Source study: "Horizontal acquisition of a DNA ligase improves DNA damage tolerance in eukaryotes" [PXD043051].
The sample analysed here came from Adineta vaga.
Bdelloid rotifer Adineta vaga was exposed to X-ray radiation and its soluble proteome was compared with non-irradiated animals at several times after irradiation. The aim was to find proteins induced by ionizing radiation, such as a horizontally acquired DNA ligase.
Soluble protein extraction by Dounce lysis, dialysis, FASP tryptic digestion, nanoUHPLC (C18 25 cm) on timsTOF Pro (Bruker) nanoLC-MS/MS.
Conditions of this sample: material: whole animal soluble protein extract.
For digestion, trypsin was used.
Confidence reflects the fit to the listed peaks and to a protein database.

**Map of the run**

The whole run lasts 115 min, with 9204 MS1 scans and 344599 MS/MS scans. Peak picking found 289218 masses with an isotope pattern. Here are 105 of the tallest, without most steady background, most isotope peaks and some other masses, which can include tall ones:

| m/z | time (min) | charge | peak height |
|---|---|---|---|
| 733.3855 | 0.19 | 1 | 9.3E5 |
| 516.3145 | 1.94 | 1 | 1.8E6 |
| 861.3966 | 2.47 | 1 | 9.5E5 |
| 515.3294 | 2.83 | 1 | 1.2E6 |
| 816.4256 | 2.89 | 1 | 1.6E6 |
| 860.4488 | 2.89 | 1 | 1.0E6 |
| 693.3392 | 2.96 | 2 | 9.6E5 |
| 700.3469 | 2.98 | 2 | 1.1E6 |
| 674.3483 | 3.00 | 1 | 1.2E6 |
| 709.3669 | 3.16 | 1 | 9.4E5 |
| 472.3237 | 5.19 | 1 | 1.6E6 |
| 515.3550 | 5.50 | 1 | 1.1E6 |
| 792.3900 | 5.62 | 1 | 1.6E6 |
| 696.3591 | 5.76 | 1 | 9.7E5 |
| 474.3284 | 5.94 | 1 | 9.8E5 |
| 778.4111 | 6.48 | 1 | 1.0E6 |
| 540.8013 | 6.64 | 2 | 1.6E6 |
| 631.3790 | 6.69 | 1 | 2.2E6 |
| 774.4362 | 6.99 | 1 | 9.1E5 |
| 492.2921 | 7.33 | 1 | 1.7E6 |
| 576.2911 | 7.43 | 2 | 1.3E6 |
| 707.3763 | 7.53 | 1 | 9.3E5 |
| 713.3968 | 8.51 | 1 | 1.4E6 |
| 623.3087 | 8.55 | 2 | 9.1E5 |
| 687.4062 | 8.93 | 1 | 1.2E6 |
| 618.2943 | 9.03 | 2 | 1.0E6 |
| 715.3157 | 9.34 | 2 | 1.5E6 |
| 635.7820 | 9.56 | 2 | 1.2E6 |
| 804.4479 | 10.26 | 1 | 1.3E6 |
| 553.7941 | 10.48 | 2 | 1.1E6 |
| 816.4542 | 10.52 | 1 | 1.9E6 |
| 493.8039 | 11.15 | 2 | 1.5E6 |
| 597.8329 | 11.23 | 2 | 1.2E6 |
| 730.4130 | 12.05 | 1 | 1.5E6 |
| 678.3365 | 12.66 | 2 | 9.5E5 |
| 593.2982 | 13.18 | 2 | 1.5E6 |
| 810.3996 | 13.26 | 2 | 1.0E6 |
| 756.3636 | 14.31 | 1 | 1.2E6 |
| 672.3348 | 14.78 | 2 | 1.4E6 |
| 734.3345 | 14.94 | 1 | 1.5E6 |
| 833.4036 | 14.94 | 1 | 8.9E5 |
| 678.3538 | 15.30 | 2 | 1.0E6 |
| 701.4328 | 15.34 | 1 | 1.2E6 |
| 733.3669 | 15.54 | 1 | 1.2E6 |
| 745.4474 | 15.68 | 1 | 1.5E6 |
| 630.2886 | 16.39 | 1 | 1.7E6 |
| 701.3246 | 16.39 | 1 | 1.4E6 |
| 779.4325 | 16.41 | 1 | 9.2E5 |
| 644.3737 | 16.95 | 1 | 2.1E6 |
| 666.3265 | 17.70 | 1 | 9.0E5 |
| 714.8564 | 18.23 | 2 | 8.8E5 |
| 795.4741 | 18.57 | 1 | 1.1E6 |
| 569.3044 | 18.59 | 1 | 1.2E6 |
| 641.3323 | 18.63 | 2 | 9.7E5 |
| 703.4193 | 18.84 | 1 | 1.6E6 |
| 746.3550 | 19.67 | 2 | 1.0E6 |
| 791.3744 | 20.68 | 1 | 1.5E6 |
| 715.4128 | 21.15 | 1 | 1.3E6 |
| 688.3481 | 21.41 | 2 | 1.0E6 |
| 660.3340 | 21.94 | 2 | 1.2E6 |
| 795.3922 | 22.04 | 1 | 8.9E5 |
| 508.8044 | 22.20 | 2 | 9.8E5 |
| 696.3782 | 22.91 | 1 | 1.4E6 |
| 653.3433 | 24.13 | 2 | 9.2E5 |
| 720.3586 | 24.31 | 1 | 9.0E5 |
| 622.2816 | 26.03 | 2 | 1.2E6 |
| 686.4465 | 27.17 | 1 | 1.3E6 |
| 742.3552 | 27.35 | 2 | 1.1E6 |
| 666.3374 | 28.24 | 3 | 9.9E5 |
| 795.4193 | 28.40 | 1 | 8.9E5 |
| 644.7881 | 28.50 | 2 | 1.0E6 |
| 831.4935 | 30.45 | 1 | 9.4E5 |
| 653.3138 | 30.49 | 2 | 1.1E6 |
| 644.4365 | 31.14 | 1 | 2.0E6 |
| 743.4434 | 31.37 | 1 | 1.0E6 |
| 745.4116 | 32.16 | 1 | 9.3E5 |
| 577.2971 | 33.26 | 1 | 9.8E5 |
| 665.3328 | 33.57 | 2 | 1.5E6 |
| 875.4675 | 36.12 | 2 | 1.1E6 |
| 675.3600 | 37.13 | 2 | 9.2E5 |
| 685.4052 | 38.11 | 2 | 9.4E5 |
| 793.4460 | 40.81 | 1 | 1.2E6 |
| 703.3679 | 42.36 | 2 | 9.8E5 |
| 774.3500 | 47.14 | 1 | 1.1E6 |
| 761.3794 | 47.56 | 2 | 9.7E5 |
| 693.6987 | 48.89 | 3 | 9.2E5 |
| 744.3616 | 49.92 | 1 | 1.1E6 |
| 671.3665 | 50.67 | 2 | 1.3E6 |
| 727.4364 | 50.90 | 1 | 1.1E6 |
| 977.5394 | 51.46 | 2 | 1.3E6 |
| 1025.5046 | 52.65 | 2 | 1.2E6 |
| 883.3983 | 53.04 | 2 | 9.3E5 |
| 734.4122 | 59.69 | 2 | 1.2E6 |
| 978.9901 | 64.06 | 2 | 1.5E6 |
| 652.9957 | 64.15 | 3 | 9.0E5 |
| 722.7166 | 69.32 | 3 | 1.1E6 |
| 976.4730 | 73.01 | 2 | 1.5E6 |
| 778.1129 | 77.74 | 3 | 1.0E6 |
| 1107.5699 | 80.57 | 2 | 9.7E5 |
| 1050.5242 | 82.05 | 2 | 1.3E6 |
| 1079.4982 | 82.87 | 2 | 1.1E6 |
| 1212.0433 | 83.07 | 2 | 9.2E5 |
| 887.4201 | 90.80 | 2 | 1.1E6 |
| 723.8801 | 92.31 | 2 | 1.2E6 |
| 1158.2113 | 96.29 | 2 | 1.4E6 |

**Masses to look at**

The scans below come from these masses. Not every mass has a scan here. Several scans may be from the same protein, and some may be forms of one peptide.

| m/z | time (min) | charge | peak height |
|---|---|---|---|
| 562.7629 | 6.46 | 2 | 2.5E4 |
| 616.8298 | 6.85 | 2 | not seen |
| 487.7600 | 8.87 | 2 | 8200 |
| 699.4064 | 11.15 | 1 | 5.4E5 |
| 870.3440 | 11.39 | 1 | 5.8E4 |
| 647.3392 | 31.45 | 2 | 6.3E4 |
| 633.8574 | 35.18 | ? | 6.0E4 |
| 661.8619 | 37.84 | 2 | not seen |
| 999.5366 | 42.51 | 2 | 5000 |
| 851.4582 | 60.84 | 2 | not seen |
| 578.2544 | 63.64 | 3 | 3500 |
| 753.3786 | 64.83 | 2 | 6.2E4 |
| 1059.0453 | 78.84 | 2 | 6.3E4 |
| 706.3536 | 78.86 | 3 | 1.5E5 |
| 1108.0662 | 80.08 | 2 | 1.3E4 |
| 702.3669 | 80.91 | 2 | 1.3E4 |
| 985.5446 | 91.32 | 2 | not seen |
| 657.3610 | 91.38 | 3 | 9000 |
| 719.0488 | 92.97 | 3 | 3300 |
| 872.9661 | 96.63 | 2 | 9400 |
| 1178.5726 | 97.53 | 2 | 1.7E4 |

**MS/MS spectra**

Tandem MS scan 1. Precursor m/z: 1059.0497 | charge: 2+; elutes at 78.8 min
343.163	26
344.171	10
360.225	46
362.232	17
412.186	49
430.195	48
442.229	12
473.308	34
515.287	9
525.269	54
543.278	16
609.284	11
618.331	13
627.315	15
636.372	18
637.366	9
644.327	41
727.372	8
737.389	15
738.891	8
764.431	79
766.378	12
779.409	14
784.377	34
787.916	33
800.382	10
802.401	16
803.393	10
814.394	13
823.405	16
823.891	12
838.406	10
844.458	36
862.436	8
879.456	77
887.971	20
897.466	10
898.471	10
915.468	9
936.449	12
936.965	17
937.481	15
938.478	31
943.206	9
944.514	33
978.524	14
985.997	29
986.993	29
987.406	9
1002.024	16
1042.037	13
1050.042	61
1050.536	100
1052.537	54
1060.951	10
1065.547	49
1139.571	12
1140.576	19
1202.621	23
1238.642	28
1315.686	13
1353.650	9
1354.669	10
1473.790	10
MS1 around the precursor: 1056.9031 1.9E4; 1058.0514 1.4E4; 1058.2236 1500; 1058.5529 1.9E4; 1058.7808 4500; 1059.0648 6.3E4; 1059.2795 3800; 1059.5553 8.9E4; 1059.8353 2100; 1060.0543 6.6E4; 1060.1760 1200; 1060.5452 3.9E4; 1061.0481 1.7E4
Peak annotations: 360.225 = y3 +NVK | 473.308 = y4 +L | 636.372 = y5 +Y | 764.431 = y6 +Q | 879.456 = y7 +D | 978.524 = y8 +V | 1065.547 = y9 +S | 1202.621 = y10 +H | 1315.686 = y11 +L | 1473.790 = y13 +GT | 737.389 = y13++ | 787.916 = y14++ +T | 844.458 = y15++ +I | 887.971 = y16++ +S | 944.514 = y17++ +L | 1002.024 = y18++ +D | 343.163 = b3 +NDL | 430.195 = b4 +S | 543.278 = b5 +I | 644.327 = b6 +T | 802.401 = b8 +GT | 915.468 = b9 +L | 1052.537 = b10 +H | 1139.571 = b11 +S | 1238.642 = b12 +V | 1353.650 = b13 +D | 936.449 = b17++ | 985.997 = b18++ +V | 862.436 = y7-NH3 | 779.409 = y14-NH3++ | 412.186 = b4-H2O | 525.269 = b5-H2O | 784.377 = b8-H2O | 897.466 = b9-H2O | 814.394 = b15-NH3++ | 515.287 = a5 | 1050.042 = p-H2O++ | 1050.536 = p-NH3++ | 898.471 = b9-H2O M+1
Interpretation: NDLSITGTLHSVDQYLNVK [very strong, 99%]
Source protein: U6 snRNA-associated Sm-like protein LSm2 (BJG266_LOCUS10931, A0A818W0S8, Adineta steineri)

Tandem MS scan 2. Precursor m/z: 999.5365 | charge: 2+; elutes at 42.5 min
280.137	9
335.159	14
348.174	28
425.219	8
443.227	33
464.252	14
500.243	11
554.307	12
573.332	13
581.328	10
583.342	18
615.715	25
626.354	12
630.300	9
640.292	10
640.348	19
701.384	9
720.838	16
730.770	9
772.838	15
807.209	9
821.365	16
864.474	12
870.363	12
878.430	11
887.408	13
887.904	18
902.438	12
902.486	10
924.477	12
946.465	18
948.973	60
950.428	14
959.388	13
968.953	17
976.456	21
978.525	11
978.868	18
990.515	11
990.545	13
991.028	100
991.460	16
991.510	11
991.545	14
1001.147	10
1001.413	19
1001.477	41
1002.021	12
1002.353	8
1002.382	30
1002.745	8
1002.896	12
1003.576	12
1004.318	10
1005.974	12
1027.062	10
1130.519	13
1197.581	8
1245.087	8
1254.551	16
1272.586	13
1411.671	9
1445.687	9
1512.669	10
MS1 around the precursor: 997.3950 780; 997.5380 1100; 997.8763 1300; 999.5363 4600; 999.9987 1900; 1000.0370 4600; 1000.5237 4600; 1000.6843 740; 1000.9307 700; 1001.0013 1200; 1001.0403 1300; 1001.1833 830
Peak annotations: none made
Interpretation: none found

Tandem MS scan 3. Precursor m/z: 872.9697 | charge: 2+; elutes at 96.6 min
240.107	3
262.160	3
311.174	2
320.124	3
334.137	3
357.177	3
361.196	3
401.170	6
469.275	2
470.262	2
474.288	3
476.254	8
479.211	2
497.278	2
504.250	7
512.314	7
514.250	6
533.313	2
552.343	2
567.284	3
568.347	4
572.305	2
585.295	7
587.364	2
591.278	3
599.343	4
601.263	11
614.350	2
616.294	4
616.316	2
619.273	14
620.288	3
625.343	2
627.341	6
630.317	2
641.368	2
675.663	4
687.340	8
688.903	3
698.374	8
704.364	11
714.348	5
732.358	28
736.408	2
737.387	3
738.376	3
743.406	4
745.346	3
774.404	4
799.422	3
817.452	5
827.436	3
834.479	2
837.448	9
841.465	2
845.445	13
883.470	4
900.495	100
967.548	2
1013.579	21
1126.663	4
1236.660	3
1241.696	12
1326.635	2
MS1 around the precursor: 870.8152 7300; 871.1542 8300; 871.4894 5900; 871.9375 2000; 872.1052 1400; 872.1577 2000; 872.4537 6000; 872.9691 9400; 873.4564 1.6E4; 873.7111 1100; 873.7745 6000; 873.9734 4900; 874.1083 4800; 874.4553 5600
Peak annotations: 361.196 = y2 +WR | 474.288 = y3 +L | 587.364 = y4 +I | 900.495 = y7 +PSE | 1013.579 = y8 +I | 1126.663 = y9 +L | 1241.696 = y10 +D | 837.448 = y14++ | 334.137 = b3 +AFD | 504.250 = b5 +GL | 619.273 = b6 +D | 732.358 = b7 +L | 845.445 = b8 +I | 883.470 = y7-NH3 | 601.263 = b6-H2O | 714.348 = b7-H2O | 827.436 = b8-H2O | 476.254 = a5 | 591.278 = a6 | 704.364 = a7 | 817.452 = a8 | 320.124 = internal FDG | 401.170 = internal DGLD
Interpretation: AFDGLDLIPSEILWR [very strong, 99%]
Source protein: Asparagine synthetase [glutamine-hydrolyzing] (OKA104_LOCUS9667, A0A813PRN0, Adineta steineri)

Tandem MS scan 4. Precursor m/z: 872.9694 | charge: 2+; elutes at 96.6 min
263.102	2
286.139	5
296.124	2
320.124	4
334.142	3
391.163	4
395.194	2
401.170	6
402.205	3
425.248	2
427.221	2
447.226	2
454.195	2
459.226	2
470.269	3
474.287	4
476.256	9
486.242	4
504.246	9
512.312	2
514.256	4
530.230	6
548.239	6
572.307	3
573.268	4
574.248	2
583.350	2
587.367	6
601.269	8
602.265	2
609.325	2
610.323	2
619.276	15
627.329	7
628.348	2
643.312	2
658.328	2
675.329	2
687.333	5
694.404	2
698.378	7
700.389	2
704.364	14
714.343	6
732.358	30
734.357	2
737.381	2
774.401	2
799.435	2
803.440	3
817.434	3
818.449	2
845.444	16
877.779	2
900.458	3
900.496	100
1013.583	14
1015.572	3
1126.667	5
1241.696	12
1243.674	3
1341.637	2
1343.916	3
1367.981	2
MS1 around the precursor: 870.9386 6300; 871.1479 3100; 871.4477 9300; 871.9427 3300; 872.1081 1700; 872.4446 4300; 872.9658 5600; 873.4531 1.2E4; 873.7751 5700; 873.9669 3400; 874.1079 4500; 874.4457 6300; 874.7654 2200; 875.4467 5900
Same precursor as scan 3 and at about the same time. Shared peaks include scan 3's b7, b8, y3, y4, y7, y8, y9 and y10.
Peak annotations: 474.287 = y3 +LWR | 587.367 = y4 +I | 803.440 = y6 +SE | 900.496 = y7 +P | 1013.583 = y8 +I | 1126.667 = y9 +L | 1241.696 = y10 +D | 334.142 = b3 +AFD | 391.163 = b4 +G | 504.246 = b5 +L | 619.276 = b6 +D | 732.358 = b7 +L | 845.444 = b8 +I | 486.242 = b5-H2O | 601.269 = b6-H2O | 714.343 = b7-H2O | 476.256 = a5 | 704.364 = a7 | 263.102 = internal FD | 286.139 = internal DGL | 320.124 = internal FDG | 401.170 = internal DGLD | 427.221 = internal IPSE
Interpretation: AFDGLDLIPSEILWR [very strong, 99%]
Source protein: Asparagine synthetase [glutamine-hydrolyzing] (OKA104_LOCUS9667, A0A813PRN0, Adineta steineri)

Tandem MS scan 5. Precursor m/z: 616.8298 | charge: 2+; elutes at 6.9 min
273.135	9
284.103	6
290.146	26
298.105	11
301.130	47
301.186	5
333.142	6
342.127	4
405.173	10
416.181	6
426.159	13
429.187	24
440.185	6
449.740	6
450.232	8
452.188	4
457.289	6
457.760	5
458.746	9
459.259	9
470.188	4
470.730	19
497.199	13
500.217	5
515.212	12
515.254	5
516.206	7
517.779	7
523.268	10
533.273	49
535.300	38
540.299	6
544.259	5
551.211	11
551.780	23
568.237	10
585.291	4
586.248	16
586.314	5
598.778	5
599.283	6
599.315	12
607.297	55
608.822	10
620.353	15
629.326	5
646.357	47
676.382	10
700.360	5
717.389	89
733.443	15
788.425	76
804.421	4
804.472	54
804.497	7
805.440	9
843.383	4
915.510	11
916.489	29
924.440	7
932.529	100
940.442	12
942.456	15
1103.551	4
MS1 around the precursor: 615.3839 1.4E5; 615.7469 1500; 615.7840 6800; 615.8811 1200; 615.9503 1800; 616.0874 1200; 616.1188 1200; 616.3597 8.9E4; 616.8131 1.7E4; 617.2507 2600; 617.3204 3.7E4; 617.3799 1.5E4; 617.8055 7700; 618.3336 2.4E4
Peak annotations: 301.186 = y3 +PGK | 457.289 = y4 +R | 620.353 = y5 +Y | 733.443 = y6 +I | 804.472 = y7 +A | 932.529 = y8 +Q | 535.300 = y9++ +H | 301.130 = b2 +YH | 429.187 = b3 +Q | 500.217 = b4 +A | 915.510 = y8-NH3 | 273.135 = a2
Interpretation: YHQAIYRPGK [very strong, 99%]
Source protein: PX domain-containing protein (XAT740_LOCUS9104, A0A814B2P5, Adineta ricciae)
Likely interfering peptide: EGEQAAIKDDR, charge 2, m/z 616.30; its peaks: 290.146 = y2 | 405.173 = y3 | 515.212 = b5 | 586.248 = b6 | 646.357 = y5 | 717.389 = y6 | 788.425 = y7 | 916.489 = y8 | 942.456 = b9

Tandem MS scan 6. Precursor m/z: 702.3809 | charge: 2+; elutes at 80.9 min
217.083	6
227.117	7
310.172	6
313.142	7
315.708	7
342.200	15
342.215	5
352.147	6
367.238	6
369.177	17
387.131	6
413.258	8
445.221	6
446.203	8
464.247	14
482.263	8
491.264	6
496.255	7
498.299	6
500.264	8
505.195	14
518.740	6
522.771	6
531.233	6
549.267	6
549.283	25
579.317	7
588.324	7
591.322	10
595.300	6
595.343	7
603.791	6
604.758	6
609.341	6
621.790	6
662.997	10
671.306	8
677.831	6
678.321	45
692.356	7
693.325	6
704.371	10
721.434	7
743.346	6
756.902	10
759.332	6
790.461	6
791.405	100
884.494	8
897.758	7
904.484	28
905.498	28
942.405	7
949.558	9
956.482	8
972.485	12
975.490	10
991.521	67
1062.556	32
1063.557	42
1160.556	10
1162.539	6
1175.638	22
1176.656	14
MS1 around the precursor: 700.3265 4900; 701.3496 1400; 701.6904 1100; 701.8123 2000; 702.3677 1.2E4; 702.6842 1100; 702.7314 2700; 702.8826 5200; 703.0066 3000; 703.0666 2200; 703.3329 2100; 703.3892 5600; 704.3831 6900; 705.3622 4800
Peak annotations: 549.283 = y4 | 678.321 = y5 +E | 791.405 = y6 +L | 904.484 = y7 +I | 991.521 = y8 +S | 496.255 = y8++ | 1062.556 = y9 +A | 1175.638 = y10 +L | 588.324 = y10++ | 342.200 = b3 +EVL | 500.264 = b5 +AS | 445.221 = y3-NH3 | 522.771 = y9-H2O++ | 579.317 = y10-H2O++ | 482.263 = b5-H2O | 595.343 = b6-H2O | 217.083 = internal ES
Interpretation: EVLASILESTWR [very strong, 99%]
Source protein: Glycosyltransferase family 28 N-terminal domain-containing protein (EDS130_LOCUS1760, A0A813NLA1, Adineta ricciae)

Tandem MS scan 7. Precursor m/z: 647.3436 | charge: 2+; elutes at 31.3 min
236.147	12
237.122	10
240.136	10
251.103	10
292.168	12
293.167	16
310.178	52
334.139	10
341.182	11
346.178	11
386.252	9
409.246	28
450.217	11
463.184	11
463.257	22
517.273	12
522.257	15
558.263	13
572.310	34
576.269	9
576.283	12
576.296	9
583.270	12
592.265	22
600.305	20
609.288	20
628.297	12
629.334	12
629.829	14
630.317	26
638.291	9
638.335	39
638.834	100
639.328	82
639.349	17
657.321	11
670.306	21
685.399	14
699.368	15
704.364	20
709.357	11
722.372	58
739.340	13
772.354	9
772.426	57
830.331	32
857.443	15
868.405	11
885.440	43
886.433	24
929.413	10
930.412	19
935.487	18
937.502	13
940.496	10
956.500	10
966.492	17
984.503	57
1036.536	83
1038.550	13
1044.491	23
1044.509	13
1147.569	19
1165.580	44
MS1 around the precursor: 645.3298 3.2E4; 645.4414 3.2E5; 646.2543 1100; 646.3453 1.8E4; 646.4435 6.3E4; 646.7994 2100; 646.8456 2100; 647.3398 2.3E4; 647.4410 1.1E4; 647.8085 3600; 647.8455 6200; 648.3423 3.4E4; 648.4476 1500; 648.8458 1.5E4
Peak annotations: 310.178 = y2 +YK | 409.246 = y3 +V | 572.310 = y4 +Y | 685.399 = y5 +I | 772.426 = y6 +S | 935.487 = y7 +Y | 1036.536 = y8 +T | 1165.580 = y9 +E | 522.257 = b4 | 609.288 = b5 +S | 722.372 = b6 +I | 885.440 = b7 +Y | 984.503 = b8 +V | 1147.569 = b9 +Y | 292.168 = y2-H2O | 240.136 = b2-H2O | 341.182 = b3-H2O | 592.265 = b5-NH3 | 704.364 = b6-H2O | 868.405 = b7-NH3 | 966.492 = b8-H2O | 857.443 = a7 | 638.335 = p-H2O++ | 638.834 = p-NH3++ | 251.103 = internal YS | 463.257 = internal SIYV
Interpretation: KETYSIYVYK [moderate, 75%]; or something unlisted [very weak, 25%]

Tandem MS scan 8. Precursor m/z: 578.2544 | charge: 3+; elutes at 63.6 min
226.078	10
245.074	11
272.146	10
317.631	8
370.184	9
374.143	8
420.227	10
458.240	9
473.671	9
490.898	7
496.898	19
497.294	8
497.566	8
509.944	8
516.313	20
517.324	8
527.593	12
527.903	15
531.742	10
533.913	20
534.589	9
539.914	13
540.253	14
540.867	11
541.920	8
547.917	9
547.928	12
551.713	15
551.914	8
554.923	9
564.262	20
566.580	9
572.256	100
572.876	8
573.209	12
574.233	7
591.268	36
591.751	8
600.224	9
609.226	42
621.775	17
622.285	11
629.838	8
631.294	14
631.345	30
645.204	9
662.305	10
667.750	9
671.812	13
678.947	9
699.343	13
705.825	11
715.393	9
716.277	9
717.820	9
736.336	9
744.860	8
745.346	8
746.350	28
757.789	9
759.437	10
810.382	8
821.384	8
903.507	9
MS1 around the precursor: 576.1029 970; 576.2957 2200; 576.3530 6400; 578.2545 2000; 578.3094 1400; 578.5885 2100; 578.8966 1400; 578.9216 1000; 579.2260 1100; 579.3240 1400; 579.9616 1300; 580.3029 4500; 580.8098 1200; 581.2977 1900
Peak annotations: none made
Interpretation: unidentified

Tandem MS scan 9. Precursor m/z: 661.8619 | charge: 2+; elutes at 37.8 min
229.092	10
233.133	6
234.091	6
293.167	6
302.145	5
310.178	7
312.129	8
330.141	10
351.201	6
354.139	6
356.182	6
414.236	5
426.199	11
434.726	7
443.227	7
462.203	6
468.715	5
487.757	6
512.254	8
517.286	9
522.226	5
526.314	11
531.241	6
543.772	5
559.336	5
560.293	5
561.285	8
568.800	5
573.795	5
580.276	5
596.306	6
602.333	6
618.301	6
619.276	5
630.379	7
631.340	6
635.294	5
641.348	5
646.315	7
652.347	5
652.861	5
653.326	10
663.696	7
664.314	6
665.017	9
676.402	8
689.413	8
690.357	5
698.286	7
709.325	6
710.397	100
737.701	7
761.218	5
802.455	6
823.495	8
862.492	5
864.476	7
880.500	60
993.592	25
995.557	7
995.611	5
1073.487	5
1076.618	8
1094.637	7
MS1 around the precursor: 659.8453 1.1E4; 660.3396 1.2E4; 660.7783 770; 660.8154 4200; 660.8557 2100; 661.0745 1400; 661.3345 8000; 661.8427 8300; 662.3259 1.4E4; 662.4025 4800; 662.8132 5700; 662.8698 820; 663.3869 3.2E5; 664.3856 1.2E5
Peak annotations: 526.314 = y4 | 823.495 = y7 +LPS | 880.500 = y8 +G | 993.592 = y9 +L | 1094.637 = y10 +T | 229.092 = b2 +NN | 330.141 = b3 +T | 443.227 = b4 +L | 710.397 = b7 +GLP | 862.492 = y8-H2O | 1076.618 = y10-H2O | 312.129 = b3-H2O | 426.199 = b4-NH3 | 596.306 = b6-NH3 | 302.145 = a3 | 652.861 = p-H2O++
Interpretation: NNTLGLPSLHTR [strong, 90%]
Source protein: a variant or close relative of Glycosyltransferase family 28 N-terminal domain-containing protein (EDS130_LOCUS1760, A0A813NLA1, Adineta ricciae)

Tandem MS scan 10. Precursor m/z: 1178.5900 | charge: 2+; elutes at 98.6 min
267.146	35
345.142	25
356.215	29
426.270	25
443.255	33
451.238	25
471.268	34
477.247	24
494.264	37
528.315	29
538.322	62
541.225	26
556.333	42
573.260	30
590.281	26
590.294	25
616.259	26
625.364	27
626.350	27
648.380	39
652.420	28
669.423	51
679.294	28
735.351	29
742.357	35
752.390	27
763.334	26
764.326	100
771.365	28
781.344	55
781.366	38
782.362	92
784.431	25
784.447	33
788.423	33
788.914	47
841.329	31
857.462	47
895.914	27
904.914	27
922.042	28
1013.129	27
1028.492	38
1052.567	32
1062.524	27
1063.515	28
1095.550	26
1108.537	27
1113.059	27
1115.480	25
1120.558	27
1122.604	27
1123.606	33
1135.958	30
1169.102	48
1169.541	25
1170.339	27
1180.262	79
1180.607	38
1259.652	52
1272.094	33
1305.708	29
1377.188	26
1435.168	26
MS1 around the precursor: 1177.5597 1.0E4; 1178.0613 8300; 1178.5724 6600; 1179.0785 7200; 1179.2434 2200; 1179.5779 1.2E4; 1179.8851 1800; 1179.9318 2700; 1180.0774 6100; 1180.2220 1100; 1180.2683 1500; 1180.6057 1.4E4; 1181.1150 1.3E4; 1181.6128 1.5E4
Peak annotations: 742.357 = y6 | 1122.604 = y10 | 788.423 = y15++ | 781.344 = b7 | 1062.524 = b10 +PLA | 763.334 = b7-H2O | 764.326 = b7-NH3 | 1123.606 = y10 M+1
Interpretation: GNGLEFYPLAGDPAVLMSFMVK [weak, 60%]; or something unlisted [weak, 40%]
Source protein: Glycosyltransferase family 28 N-terminal domain-containing protein (EDS130_LOCUS1760, A0A813NLA1, Adineta ricciae), if the peptide is right

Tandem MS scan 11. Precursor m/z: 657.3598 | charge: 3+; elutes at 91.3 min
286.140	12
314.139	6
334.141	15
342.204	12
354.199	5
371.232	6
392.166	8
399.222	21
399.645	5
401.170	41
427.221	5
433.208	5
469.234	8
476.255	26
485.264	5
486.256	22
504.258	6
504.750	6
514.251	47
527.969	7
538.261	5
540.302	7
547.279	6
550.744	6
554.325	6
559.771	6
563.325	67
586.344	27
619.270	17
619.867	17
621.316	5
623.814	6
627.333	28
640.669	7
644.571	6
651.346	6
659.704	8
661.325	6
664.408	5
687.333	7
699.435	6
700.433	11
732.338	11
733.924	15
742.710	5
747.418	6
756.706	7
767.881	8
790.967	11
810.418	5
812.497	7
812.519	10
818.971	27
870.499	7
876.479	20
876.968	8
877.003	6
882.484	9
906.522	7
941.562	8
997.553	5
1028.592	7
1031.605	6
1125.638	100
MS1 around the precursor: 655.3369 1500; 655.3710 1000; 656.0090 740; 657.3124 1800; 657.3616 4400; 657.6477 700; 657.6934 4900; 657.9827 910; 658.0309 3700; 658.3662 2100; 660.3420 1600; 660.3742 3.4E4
Relative to scan 3, the neutral mass is about 225.13 Da heavier. Recurring here: scan 3's b3 and b6. Shifted by that mass: scan 3's y3 to 699.435 (y5 here), y7 to 1125.638 (y9 here).
Peak annotations: 586.344 = y4 | 699.435 = y5 +L | 812.519 = y6 +I | 941.562 = y7 +E | 1028.592 = y8 +S | 1125.638 = y9 +P | 563.325 = y9++ | 619.867 = y10++ +I | 733.924 = y12++ +DL | 818.971 = y14++ +GL | 876.479 = y15++ +D | 334.141 = b3 +AFD | 619.270 = b6 +GLD | 554.325 = y9-H2O++ | 286.140 = internal DGL | 342.204 = internal LDL | 399.222 = internal GLDL | 427.221 = internal IPSE | 433.208 = internal FDGL | 540.302 = internal PSEIL
Interpretation: AFDGLDLIPSEILWRPK [very strong, 99%]
Source protein: Asparagine synthetase [glutamine-hydrolyzing] (OKA104_LOCUS9667, A0A813PRN0, Adineta steineri)

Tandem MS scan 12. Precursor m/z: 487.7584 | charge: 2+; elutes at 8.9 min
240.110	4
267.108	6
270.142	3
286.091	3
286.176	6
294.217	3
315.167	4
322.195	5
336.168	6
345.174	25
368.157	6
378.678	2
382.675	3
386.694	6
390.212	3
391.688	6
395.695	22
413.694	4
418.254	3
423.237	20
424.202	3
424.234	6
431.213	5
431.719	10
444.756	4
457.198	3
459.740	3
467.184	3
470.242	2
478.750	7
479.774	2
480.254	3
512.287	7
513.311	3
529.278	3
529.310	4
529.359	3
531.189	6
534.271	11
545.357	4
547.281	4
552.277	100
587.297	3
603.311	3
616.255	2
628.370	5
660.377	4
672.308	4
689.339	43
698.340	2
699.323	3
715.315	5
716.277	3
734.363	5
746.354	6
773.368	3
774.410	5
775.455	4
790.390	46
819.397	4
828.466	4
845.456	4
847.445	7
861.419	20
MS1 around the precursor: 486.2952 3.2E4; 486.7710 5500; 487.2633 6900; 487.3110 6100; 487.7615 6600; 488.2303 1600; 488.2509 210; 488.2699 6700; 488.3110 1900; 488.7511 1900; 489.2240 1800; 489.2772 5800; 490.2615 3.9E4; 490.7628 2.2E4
Peak annotations: 689.339 = y5 | 345.174 = y5++ | 790.390 = y6 +T | 395.695 = y6++ | 861.419 = y7 +A | 431.213 = y7++ | 286.176 = b3 +LAT | 423.237 = b4 +H | 552.277 = b5 +E | 672.308 = y5-NH3 | 336.168 = y5-H2O++ | 773.368 = y6-NH3 | 386.694 = y6-H2O++ | 534.271 = b5-H2O | 478.750 = p-H2O++ | 267.108 = internal HE | 368.157 = internal THE
Interpretation: LATHETFR [moderate, 65%]; or IATHETFR [very weak, 30%]
Source protein: Glycosyltransferase family 28 N-terminal domain-containing protein (EDS130_LOCUS1760, A0A813NLA1, Adineta ricciae)

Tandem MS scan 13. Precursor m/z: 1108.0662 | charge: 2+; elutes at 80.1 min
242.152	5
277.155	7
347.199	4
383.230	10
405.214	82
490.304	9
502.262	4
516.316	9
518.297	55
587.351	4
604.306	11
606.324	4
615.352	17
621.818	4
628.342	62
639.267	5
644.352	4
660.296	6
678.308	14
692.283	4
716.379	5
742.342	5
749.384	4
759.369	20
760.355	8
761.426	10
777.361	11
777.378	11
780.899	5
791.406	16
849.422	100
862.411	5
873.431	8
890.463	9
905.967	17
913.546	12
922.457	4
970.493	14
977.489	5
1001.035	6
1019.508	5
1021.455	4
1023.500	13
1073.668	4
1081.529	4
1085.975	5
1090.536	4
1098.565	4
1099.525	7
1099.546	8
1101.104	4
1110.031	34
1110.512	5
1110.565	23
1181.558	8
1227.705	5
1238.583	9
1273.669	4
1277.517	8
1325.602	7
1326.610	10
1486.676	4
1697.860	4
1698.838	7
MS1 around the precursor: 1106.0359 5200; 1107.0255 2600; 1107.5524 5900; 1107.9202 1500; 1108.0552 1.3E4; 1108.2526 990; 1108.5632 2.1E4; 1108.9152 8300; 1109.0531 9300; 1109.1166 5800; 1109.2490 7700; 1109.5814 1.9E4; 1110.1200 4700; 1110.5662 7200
Peak annotations: 604.306 = y5 | 1273.669 = y11 | 849.422 = y15++ | 905.967 = y16++ +L | 277.155 = b2 +YI | 405.214 = b3 +Q | 518.297 = b4 +L | 615.352 = b5 +P | 628.342 = y11-H2O++ | 490.304 = a4 | 1099.546 = p-NH3++ | 242.152 = internal IQ | 639.267 = internal PPDDVD
Interpretation: YIQLPPDDVDTQLLQEATR [strong, 90%]
Source protein: U6 snRNA-associated Sm-like protein LSm2 (BJG266_LOCUS10931, A0A818W0S8, Adineta steineri)
Likely interfering peptide: DLYANTVLSGGTTMYPGIADR, charge 2, m/z 1108.04; its peaks: 678.308 = b6 | 777.378 = b7 | 791.406 = y7 | 890.463 = b8 | 977.489 = b9 | 1023.500 = y9 | 1181.558 = y11 | 1238.583 = y12

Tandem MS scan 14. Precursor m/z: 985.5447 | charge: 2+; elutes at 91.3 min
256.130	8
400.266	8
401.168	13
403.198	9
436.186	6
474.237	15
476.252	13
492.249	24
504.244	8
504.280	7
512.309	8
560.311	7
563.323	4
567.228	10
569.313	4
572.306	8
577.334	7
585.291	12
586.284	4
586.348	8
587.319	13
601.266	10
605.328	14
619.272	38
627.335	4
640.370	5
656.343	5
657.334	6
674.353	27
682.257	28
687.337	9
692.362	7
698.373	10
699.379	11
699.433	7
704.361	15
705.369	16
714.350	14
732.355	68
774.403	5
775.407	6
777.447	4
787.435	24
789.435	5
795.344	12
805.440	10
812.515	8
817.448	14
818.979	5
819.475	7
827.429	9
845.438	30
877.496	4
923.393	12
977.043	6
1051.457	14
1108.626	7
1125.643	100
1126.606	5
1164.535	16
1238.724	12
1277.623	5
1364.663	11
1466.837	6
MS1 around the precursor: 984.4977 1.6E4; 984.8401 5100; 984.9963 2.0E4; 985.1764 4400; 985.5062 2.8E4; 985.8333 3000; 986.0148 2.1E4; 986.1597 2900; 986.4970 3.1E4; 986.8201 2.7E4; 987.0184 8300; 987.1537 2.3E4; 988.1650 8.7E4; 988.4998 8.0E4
Same neutral mass as scan 11, at another charge and at about the same time. Recurring here: scan 11's b6, y4, y5, y6, y9, y9++ and y14++.
Peak annotations: 400.266 = y3 +RPK | 586.348 = y4 +W | 699.433 = y5 +L | 812.515 = y6 +I | 1125.643 = y9 +PSE | 563.323 = y9++ | 1238.724 = y10 +I | 1466.837 = y12 +DL | 818.979 = y14++ +GL | 504.244 = b5 | 619.272 = b6 +D | 732.355 = b7 +L | 845.438 = b8 +I | 569.313 = y4-NH3 | 1108.626 = y9-NH3 | 601.266 = b6-H2O | 714.350 = b7-H2O | 827.429 = b8-H2O | 476.252 = a5 | 704.361 = a7 | 817.448 = a8 | 401.168 = internal DGLD | 819.475 = y14++ M+1
Interpretation: AFDGLDLIPSEILWRPK [very strong, 99%]
Source protein: Asparagine synthetase [glutamine-hydrolyzing] (OKA104_LOCUS9667, A0A813PRN0, Adineta steineri)

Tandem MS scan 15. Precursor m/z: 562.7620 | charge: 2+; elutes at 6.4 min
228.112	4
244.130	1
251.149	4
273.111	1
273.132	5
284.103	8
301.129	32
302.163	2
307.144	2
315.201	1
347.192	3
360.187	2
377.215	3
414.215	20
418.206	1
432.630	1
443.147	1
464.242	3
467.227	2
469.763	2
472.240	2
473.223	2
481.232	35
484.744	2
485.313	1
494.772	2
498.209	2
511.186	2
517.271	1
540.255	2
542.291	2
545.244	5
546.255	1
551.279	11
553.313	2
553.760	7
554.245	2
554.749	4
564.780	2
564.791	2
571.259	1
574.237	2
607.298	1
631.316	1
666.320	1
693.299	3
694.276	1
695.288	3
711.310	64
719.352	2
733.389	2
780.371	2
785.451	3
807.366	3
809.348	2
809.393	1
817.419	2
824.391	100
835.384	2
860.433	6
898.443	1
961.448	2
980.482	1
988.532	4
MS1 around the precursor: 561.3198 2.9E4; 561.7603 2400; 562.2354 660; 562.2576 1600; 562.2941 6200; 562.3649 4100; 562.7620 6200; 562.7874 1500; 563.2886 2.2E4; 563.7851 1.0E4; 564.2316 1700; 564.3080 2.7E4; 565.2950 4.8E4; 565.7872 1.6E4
Peak annotations: 377.215 = y3 +TTR | 464.242 = y4 +S | 551.279 = y5 +S | 711.310 = y6 +C[Carbamidomethyl] | 824.391 = y7 +L | 961.448 = y8 +H | 481.232 = y8++ | 301.129 = b2 +YH | 414.215 = b3 +L | 574.237 = b4 +C[Carbamidomethyl] | 360.187 = y3-NH3 | 693.299 = y6-H2O | 694.276 = y6-NH3 | 807.366 = y7-NH3 | 273.132 = a2 | 553.760 = p-H2O++ | 554.245 = p-NH3++ | 251.149 = internal HL | 498.209 = internal HLC[Carbamidomethyl]S
Interpretation: YHLC[Carbamidomethyl]SSTTR [moderate, 75%]; or something unlisted [very weak, 25%]

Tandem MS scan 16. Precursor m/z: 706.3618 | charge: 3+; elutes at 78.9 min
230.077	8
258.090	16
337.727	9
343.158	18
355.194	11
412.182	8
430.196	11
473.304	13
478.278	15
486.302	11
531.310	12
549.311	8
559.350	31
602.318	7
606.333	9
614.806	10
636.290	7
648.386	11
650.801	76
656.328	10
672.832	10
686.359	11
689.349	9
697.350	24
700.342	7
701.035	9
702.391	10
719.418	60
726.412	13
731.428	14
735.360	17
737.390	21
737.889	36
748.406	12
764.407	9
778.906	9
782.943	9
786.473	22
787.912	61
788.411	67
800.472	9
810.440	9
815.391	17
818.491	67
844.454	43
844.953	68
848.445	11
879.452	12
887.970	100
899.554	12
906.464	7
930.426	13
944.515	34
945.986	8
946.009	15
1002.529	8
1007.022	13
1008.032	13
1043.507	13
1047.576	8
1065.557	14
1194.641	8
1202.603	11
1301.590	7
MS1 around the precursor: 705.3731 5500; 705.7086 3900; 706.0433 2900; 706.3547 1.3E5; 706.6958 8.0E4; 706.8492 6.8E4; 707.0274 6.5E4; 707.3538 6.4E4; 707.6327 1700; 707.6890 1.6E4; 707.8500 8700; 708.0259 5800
The same neutral mass as scan 1, in a different charge state and at about the same time. The peaks in common include scan 1's y7, y9, y10, y13++, y14++, y15++, y16++ and y17++.
Peak annotations: 473.304 = y4 | 879.452 = y7 +DQY | 1065.557 = y9 +SV | 1202.603 = y10 +H | 737.390 = y13++ +GTL | 787.912 = y14++ +T | 844.454 = y15++ +I | 887.970 = y16++ +S | 944.515 = y17++ +L | 230.077 = b2 +ND | 343.158 = b3 +L | 430.196 = b4 +S | 778.906 = y14-H2O++ | 412.182 = b4-H2O | 737.889 = y13++ M+1 | 788.411 = y14++ M+1 | 844.953 = y15++ M+1
Interpretation: NDLSITGTLHSVDQYLNVK [strong, 90%]
Source protein: U6 snRNA-associated Sm-like protein LSm2 (BJG266_LOCUS10931, A0A818W0S8, Adineta steineri)

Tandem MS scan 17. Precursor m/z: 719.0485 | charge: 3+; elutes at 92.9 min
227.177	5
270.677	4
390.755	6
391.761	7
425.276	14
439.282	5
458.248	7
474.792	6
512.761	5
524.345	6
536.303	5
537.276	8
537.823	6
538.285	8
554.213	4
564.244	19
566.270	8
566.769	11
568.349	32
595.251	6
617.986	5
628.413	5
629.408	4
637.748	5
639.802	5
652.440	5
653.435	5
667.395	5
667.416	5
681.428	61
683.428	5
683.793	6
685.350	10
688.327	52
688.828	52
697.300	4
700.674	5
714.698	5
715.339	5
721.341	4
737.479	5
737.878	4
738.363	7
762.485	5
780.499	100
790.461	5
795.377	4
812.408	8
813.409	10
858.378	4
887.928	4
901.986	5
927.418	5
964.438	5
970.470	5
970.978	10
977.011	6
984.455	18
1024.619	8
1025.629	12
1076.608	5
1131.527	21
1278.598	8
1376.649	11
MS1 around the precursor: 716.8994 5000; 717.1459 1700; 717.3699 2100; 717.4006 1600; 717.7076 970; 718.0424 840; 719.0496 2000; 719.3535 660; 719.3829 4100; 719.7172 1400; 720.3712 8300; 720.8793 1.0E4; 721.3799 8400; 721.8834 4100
Peak annotations: 537.276 = y4 | 812.408 = y6 +QF | 984.455 = y8 +GD | 1131.527 = y9 +F | 566.270 = y9++ | 1278.598 = y10 +F | 639.802 = y10++ | 688.327 = y11++ +P | 568.349 = b6 | 681.428 = b7 +I | 780.499 = b8 +V | 390.755 = b8++ | 439.282 = b9++ +P | 1024.619 = b10 +F | 795.377 = y6-NH3 | 762.485 = b8-H2O | 653.435 = a7 | 227.177 = internal II | 425.276 = internal PTII | 524.345 = internal PTIIV | 564.244 = internal PFFGD | 688.828 = y11++ M+1
Interpretation: AGKPTIIVPFFGDQFFWGK [very strong, 99%]
Source protein: Glycosyltransferase family 28 N-terminal domain-containing protein (EDS130_LOCUS1760, A0A813NLA1, Adineta ricciae)

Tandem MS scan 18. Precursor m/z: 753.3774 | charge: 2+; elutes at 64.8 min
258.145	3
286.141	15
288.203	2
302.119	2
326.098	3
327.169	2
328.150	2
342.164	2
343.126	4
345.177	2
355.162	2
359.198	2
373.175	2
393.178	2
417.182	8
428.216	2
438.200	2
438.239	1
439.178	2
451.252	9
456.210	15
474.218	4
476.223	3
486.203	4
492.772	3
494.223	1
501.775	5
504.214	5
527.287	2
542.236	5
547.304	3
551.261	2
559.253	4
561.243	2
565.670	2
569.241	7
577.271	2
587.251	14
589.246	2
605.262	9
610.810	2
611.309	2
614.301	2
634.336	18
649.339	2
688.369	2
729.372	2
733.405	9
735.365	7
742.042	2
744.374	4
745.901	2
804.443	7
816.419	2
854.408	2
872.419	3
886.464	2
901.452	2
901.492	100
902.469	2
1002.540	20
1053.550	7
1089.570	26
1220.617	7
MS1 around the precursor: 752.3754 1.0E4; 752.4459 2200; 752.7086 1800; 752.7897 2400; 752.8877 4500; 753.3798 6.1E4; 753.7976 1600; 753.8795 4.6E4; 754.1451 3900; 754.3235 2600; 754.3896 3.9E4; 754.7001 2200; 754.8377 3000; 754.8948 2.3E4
Peak annotations: none made
Interpretation: none found

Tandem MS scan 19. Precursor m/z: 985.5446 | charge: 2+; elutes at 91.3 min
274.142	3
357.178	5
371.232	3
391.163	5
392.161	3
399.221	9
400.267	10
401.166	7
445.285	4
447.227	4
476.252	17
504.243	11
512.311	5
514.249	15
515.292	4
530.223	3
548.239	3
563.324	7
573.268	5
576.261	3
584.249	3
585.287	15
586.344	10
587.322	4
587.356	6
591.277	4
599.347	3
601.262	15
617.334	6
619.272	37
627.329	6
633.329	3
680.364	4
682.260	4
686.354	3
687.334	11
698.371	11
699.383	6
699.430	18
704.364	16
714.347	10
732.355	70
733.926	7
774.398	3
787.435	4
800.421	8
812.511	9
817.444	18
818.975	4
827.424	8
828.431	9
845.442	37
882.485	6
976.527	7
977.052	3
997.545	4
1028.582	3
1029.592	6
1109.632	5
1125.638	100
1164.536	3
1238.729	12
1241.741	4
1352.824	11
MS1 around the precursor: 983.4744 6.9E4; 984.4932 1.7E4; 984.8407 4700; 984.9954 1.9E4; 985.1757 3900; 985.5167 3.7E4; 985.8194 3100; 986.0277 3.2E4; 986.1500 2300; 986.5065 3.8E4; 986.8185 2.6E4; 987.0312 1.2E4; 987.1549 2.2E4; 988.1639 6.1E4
The same precursor as scan 14 and at about the same time. Recurring here: that scan's y3, y4, y5, y6, y9, y9++, y10 and y14++.
Peak annotations: 400.267 = y3 +RPK | 586.344 = y4 +W | 699.430 = y5 +L | 812.511 = y6 +I | 1028.582 = y8 +SE | 1125.638 = y9 +P | 563.324 = y9++ | 1238.729 = y10 +I | 733.926 = y12++ +DL | 818.975 = y14++ +GL | 391.163 = b4 | 504.243 = b5 +L | 619.272 = b6 +D | 732.355 = b7 +L | 845.442 = b8 +I | 601.262 = b6-H2O | 714.347 = b7-H2O | 827.424 = b8-H2O | 476.252 = a5 | 591.277 = a6 | 704.364 = a7 | 817.444 = a8 | 976.527 = p-H2O++ | 399.221 = internal GLDL | 401.166 = internal DGLD
Interpretation: AFDGLDLIPSEILWRPK [very strong, 99%]
Source protein: Asparagine synthetase [glutamine-hydrolyzing] (OKA104_LOCUS9667, A0A813PRN0, Adineta steineri)

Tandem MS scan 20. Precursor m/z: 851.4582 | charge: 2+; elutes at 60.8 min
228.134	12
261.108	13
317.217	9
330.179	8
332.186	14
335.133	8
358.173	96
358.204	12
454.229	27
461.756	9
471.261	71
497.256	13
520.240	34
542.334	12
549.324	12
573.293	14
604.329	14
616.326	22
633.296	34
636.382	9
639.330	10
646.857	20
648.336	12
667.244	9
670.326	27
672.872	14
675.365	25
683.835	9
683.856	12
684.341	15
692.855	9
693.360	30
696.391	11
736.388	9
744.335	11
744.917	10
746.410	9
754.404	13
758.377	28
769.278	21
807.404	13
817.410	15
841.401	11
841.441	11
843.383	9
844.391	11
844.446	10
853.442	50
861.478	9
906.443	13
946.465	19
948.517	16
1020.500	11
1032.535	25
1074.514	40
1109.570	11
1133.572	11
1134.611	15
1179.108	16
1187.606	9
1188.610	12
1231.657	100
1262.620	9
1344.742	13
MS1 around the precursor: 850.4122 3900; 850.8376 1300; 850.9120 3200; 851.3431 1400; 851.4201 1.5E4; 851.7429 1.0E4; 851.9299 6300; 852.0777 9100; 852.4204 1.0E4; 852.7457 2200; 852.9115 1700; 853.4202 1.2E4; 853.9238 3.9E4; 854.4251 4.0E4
Peak annotations: 604.329 = y6 | 675.365 = y7 +A | 861.478 = y9 +SV | 948.517 = y10 +S | 1344.742 = y14 | 672.872 = y14++ | 358.173 = b4 | 754.404 = b8 | 841.441 = b9 +S | 844.446 = y9-NH3 | 736.388 = b8-H2O | 330.179 = a4
Interpretation: NSGVVPSISSVAAGDLTK [very weak, 25%]; or something unlisted [moderate, 75%]
Source protein: Glycosyltransferase family 28 N-terminal domain-containing protein (EDS130_LOCUS1760, A0A813NLA1, Adineta ricciae), if the peptide is right

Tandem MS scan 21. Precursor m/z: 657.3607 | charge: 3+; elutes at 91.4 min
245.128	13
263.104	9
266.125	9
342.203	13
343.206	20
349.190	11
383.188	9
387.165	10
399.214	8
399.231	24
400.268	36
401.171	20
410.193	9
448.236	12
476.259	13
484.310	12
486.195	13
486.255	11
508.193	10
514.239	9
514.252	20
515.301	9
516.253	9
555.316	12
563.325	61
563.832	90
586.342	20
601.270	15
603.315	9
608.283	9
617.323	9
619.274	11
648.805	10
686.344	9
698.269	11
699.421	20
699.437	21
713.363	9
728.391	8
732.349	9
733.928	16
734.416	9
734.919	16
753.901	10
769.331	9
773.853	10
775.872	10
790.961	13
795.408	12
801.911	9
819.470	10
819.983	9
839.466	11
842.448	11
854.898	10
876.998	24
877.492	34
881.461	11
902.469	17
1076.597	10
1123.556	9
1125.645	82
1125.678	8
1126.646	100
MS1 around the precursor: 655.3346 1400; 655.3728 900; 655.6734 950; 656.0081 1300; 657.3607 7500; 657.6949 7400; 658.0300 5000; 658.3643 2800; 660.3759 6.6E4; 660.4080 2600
Same precursor as scan 11 and at about the same time. Shared peaks include scan 11's b6, y4, y5, y9, y9++ and y12++.
Peak annotations: 400.268 = y3 +RPK | 586.342 = y4 +W | 699.437 = y5 +L | 1125.645 = y9 | 563.325 = y9++ | 733.928 = y12++ +DLI | 619.274 = b6 | 732.349 = b7 +L | 601.270 = b6-H2O | 342.203 = internal LDL | 401.171 = internal DGLD | 1126.646 = y9 M+1
Interpretation: AFDGLDLIPSEILWRPK [strong, 90%]
Source protein: Asparagine synthetase [glutamine-hydrolyzing] (OKA104_LOCUS9667, A0A813PRN0, Adineta steineri)

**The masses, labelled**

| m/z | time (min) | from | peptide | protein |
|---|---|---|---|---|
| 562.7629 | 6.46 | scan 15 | YHLC[Carbamidomethyl]SSTTR (uncertain) | - |
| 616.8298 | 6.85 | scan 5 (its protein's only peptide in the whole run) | YHQAIYRPGK | PX domain-containing protein (A0A814B2P5) (rests on one peptide) |
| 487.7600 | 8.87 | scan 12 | LATHETFR (I or L uncertain) | Glycosyltransferase family 28 N-terminal domain-containing protein (A0A813NLA1) |
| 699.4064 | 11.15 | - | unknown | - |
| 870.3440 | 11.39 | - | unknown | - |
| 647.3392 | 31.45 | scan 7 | KETYSIYVYK (uncertain) | - |
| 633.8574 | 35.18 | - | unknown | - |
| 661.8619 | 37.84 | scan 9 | NNTLGLPSLHTR | a variant or close relative of Glycosyltransferase family 28 N-terminal domain-containing protein (A0A813NLA1) |
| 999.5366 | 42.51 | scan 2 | unknown | - |
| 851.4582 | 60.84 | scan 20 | NSGVVPSISSVAAGDLTK (only a guess) | Glycosyltransferase family 28 N-terminal domain-containing protein (A0A813NLA1), if the peptide is right |
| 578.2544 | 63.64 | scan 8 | unknown | - |
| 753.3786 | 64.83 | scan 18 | unknown | - |
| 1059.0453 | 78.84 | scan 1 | NDLSITGTLHSVDQYLNVK | U6 snRNA-associated Sm-like protein LSm2 (A0A818W0S8) |
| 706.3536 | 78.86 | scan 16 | NDLSITGTLHSVDQYLNVK | U6 snRNA-associated Sm-like protein LSm2 (A0A818W0S8) |
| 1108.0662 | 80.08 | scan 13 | YIQLPPDDVDTQLLQEATR | U6 snRNA-associated Sm-like protein LSm2 (A0A818W0S8) |
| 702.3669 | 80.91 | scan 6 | EVLASILESTWR | Glycosyltransferase family 28 N-terminal domain-containing protein (A0A813NLA1) |
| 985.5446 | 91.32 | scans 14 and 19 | AFDGLDLIPSEILWRPK | Asparagine synthetase [glutamine-hydrolyzing] (A0A813PRN0) |
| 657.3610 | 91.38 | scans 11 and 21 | AFDGLDLIPSEILWRPK | Asparagine synthetase [glutamine-hydrolyzing] (A0A813PRN0) |
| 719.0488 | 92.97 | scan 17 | AGKPTIIVPFFGDQFFWGK | Glycosyltransferase family 28 N-terminal domain-containing protein (A0A813NLA1) |
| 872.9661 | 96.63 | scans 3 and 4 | AFDGLDLIPSEILWR | Asparagine synthetase [glutamine-hydrolyzing] (A0A813PRN0) |
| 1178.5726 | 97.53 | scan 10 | GNGLEFYPLAGDPAVLMSFMVK (uncertain) | Glycosyltransferase family 28 N-terminal domain-containing protein (A0A813NLA1), if the peptide is right |

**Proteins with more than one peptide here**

- Scans 1, 13 and 16: 2 peptides of U6 snRNA-associated Sm-like protein LSm2 (BJG266_LOCUS10931, A0A818W0S8, Adineta steineri). These scans cover residues 21-39 and 69-87 of its 96 residues.
- Scans 3, 4, 11, 14, 19 and 21: 2 peptides of Asparagine synthetase [glutamine-hydrolyzing] (OKA104_LOCUS9667, A0A813PRN0, Adineta steineri). These scans cover residues 446-462 of its 1396 residues.
- Scans 6, 9, 12 and 17: 4 peptides of Glycosyltransferase family 28 N-terminal domain-containing protein (EDS130_LOCUS1760, A0A813NLA1, Adineta ricciae) or of its close relatives. Scans 10 and 20 may belong here too.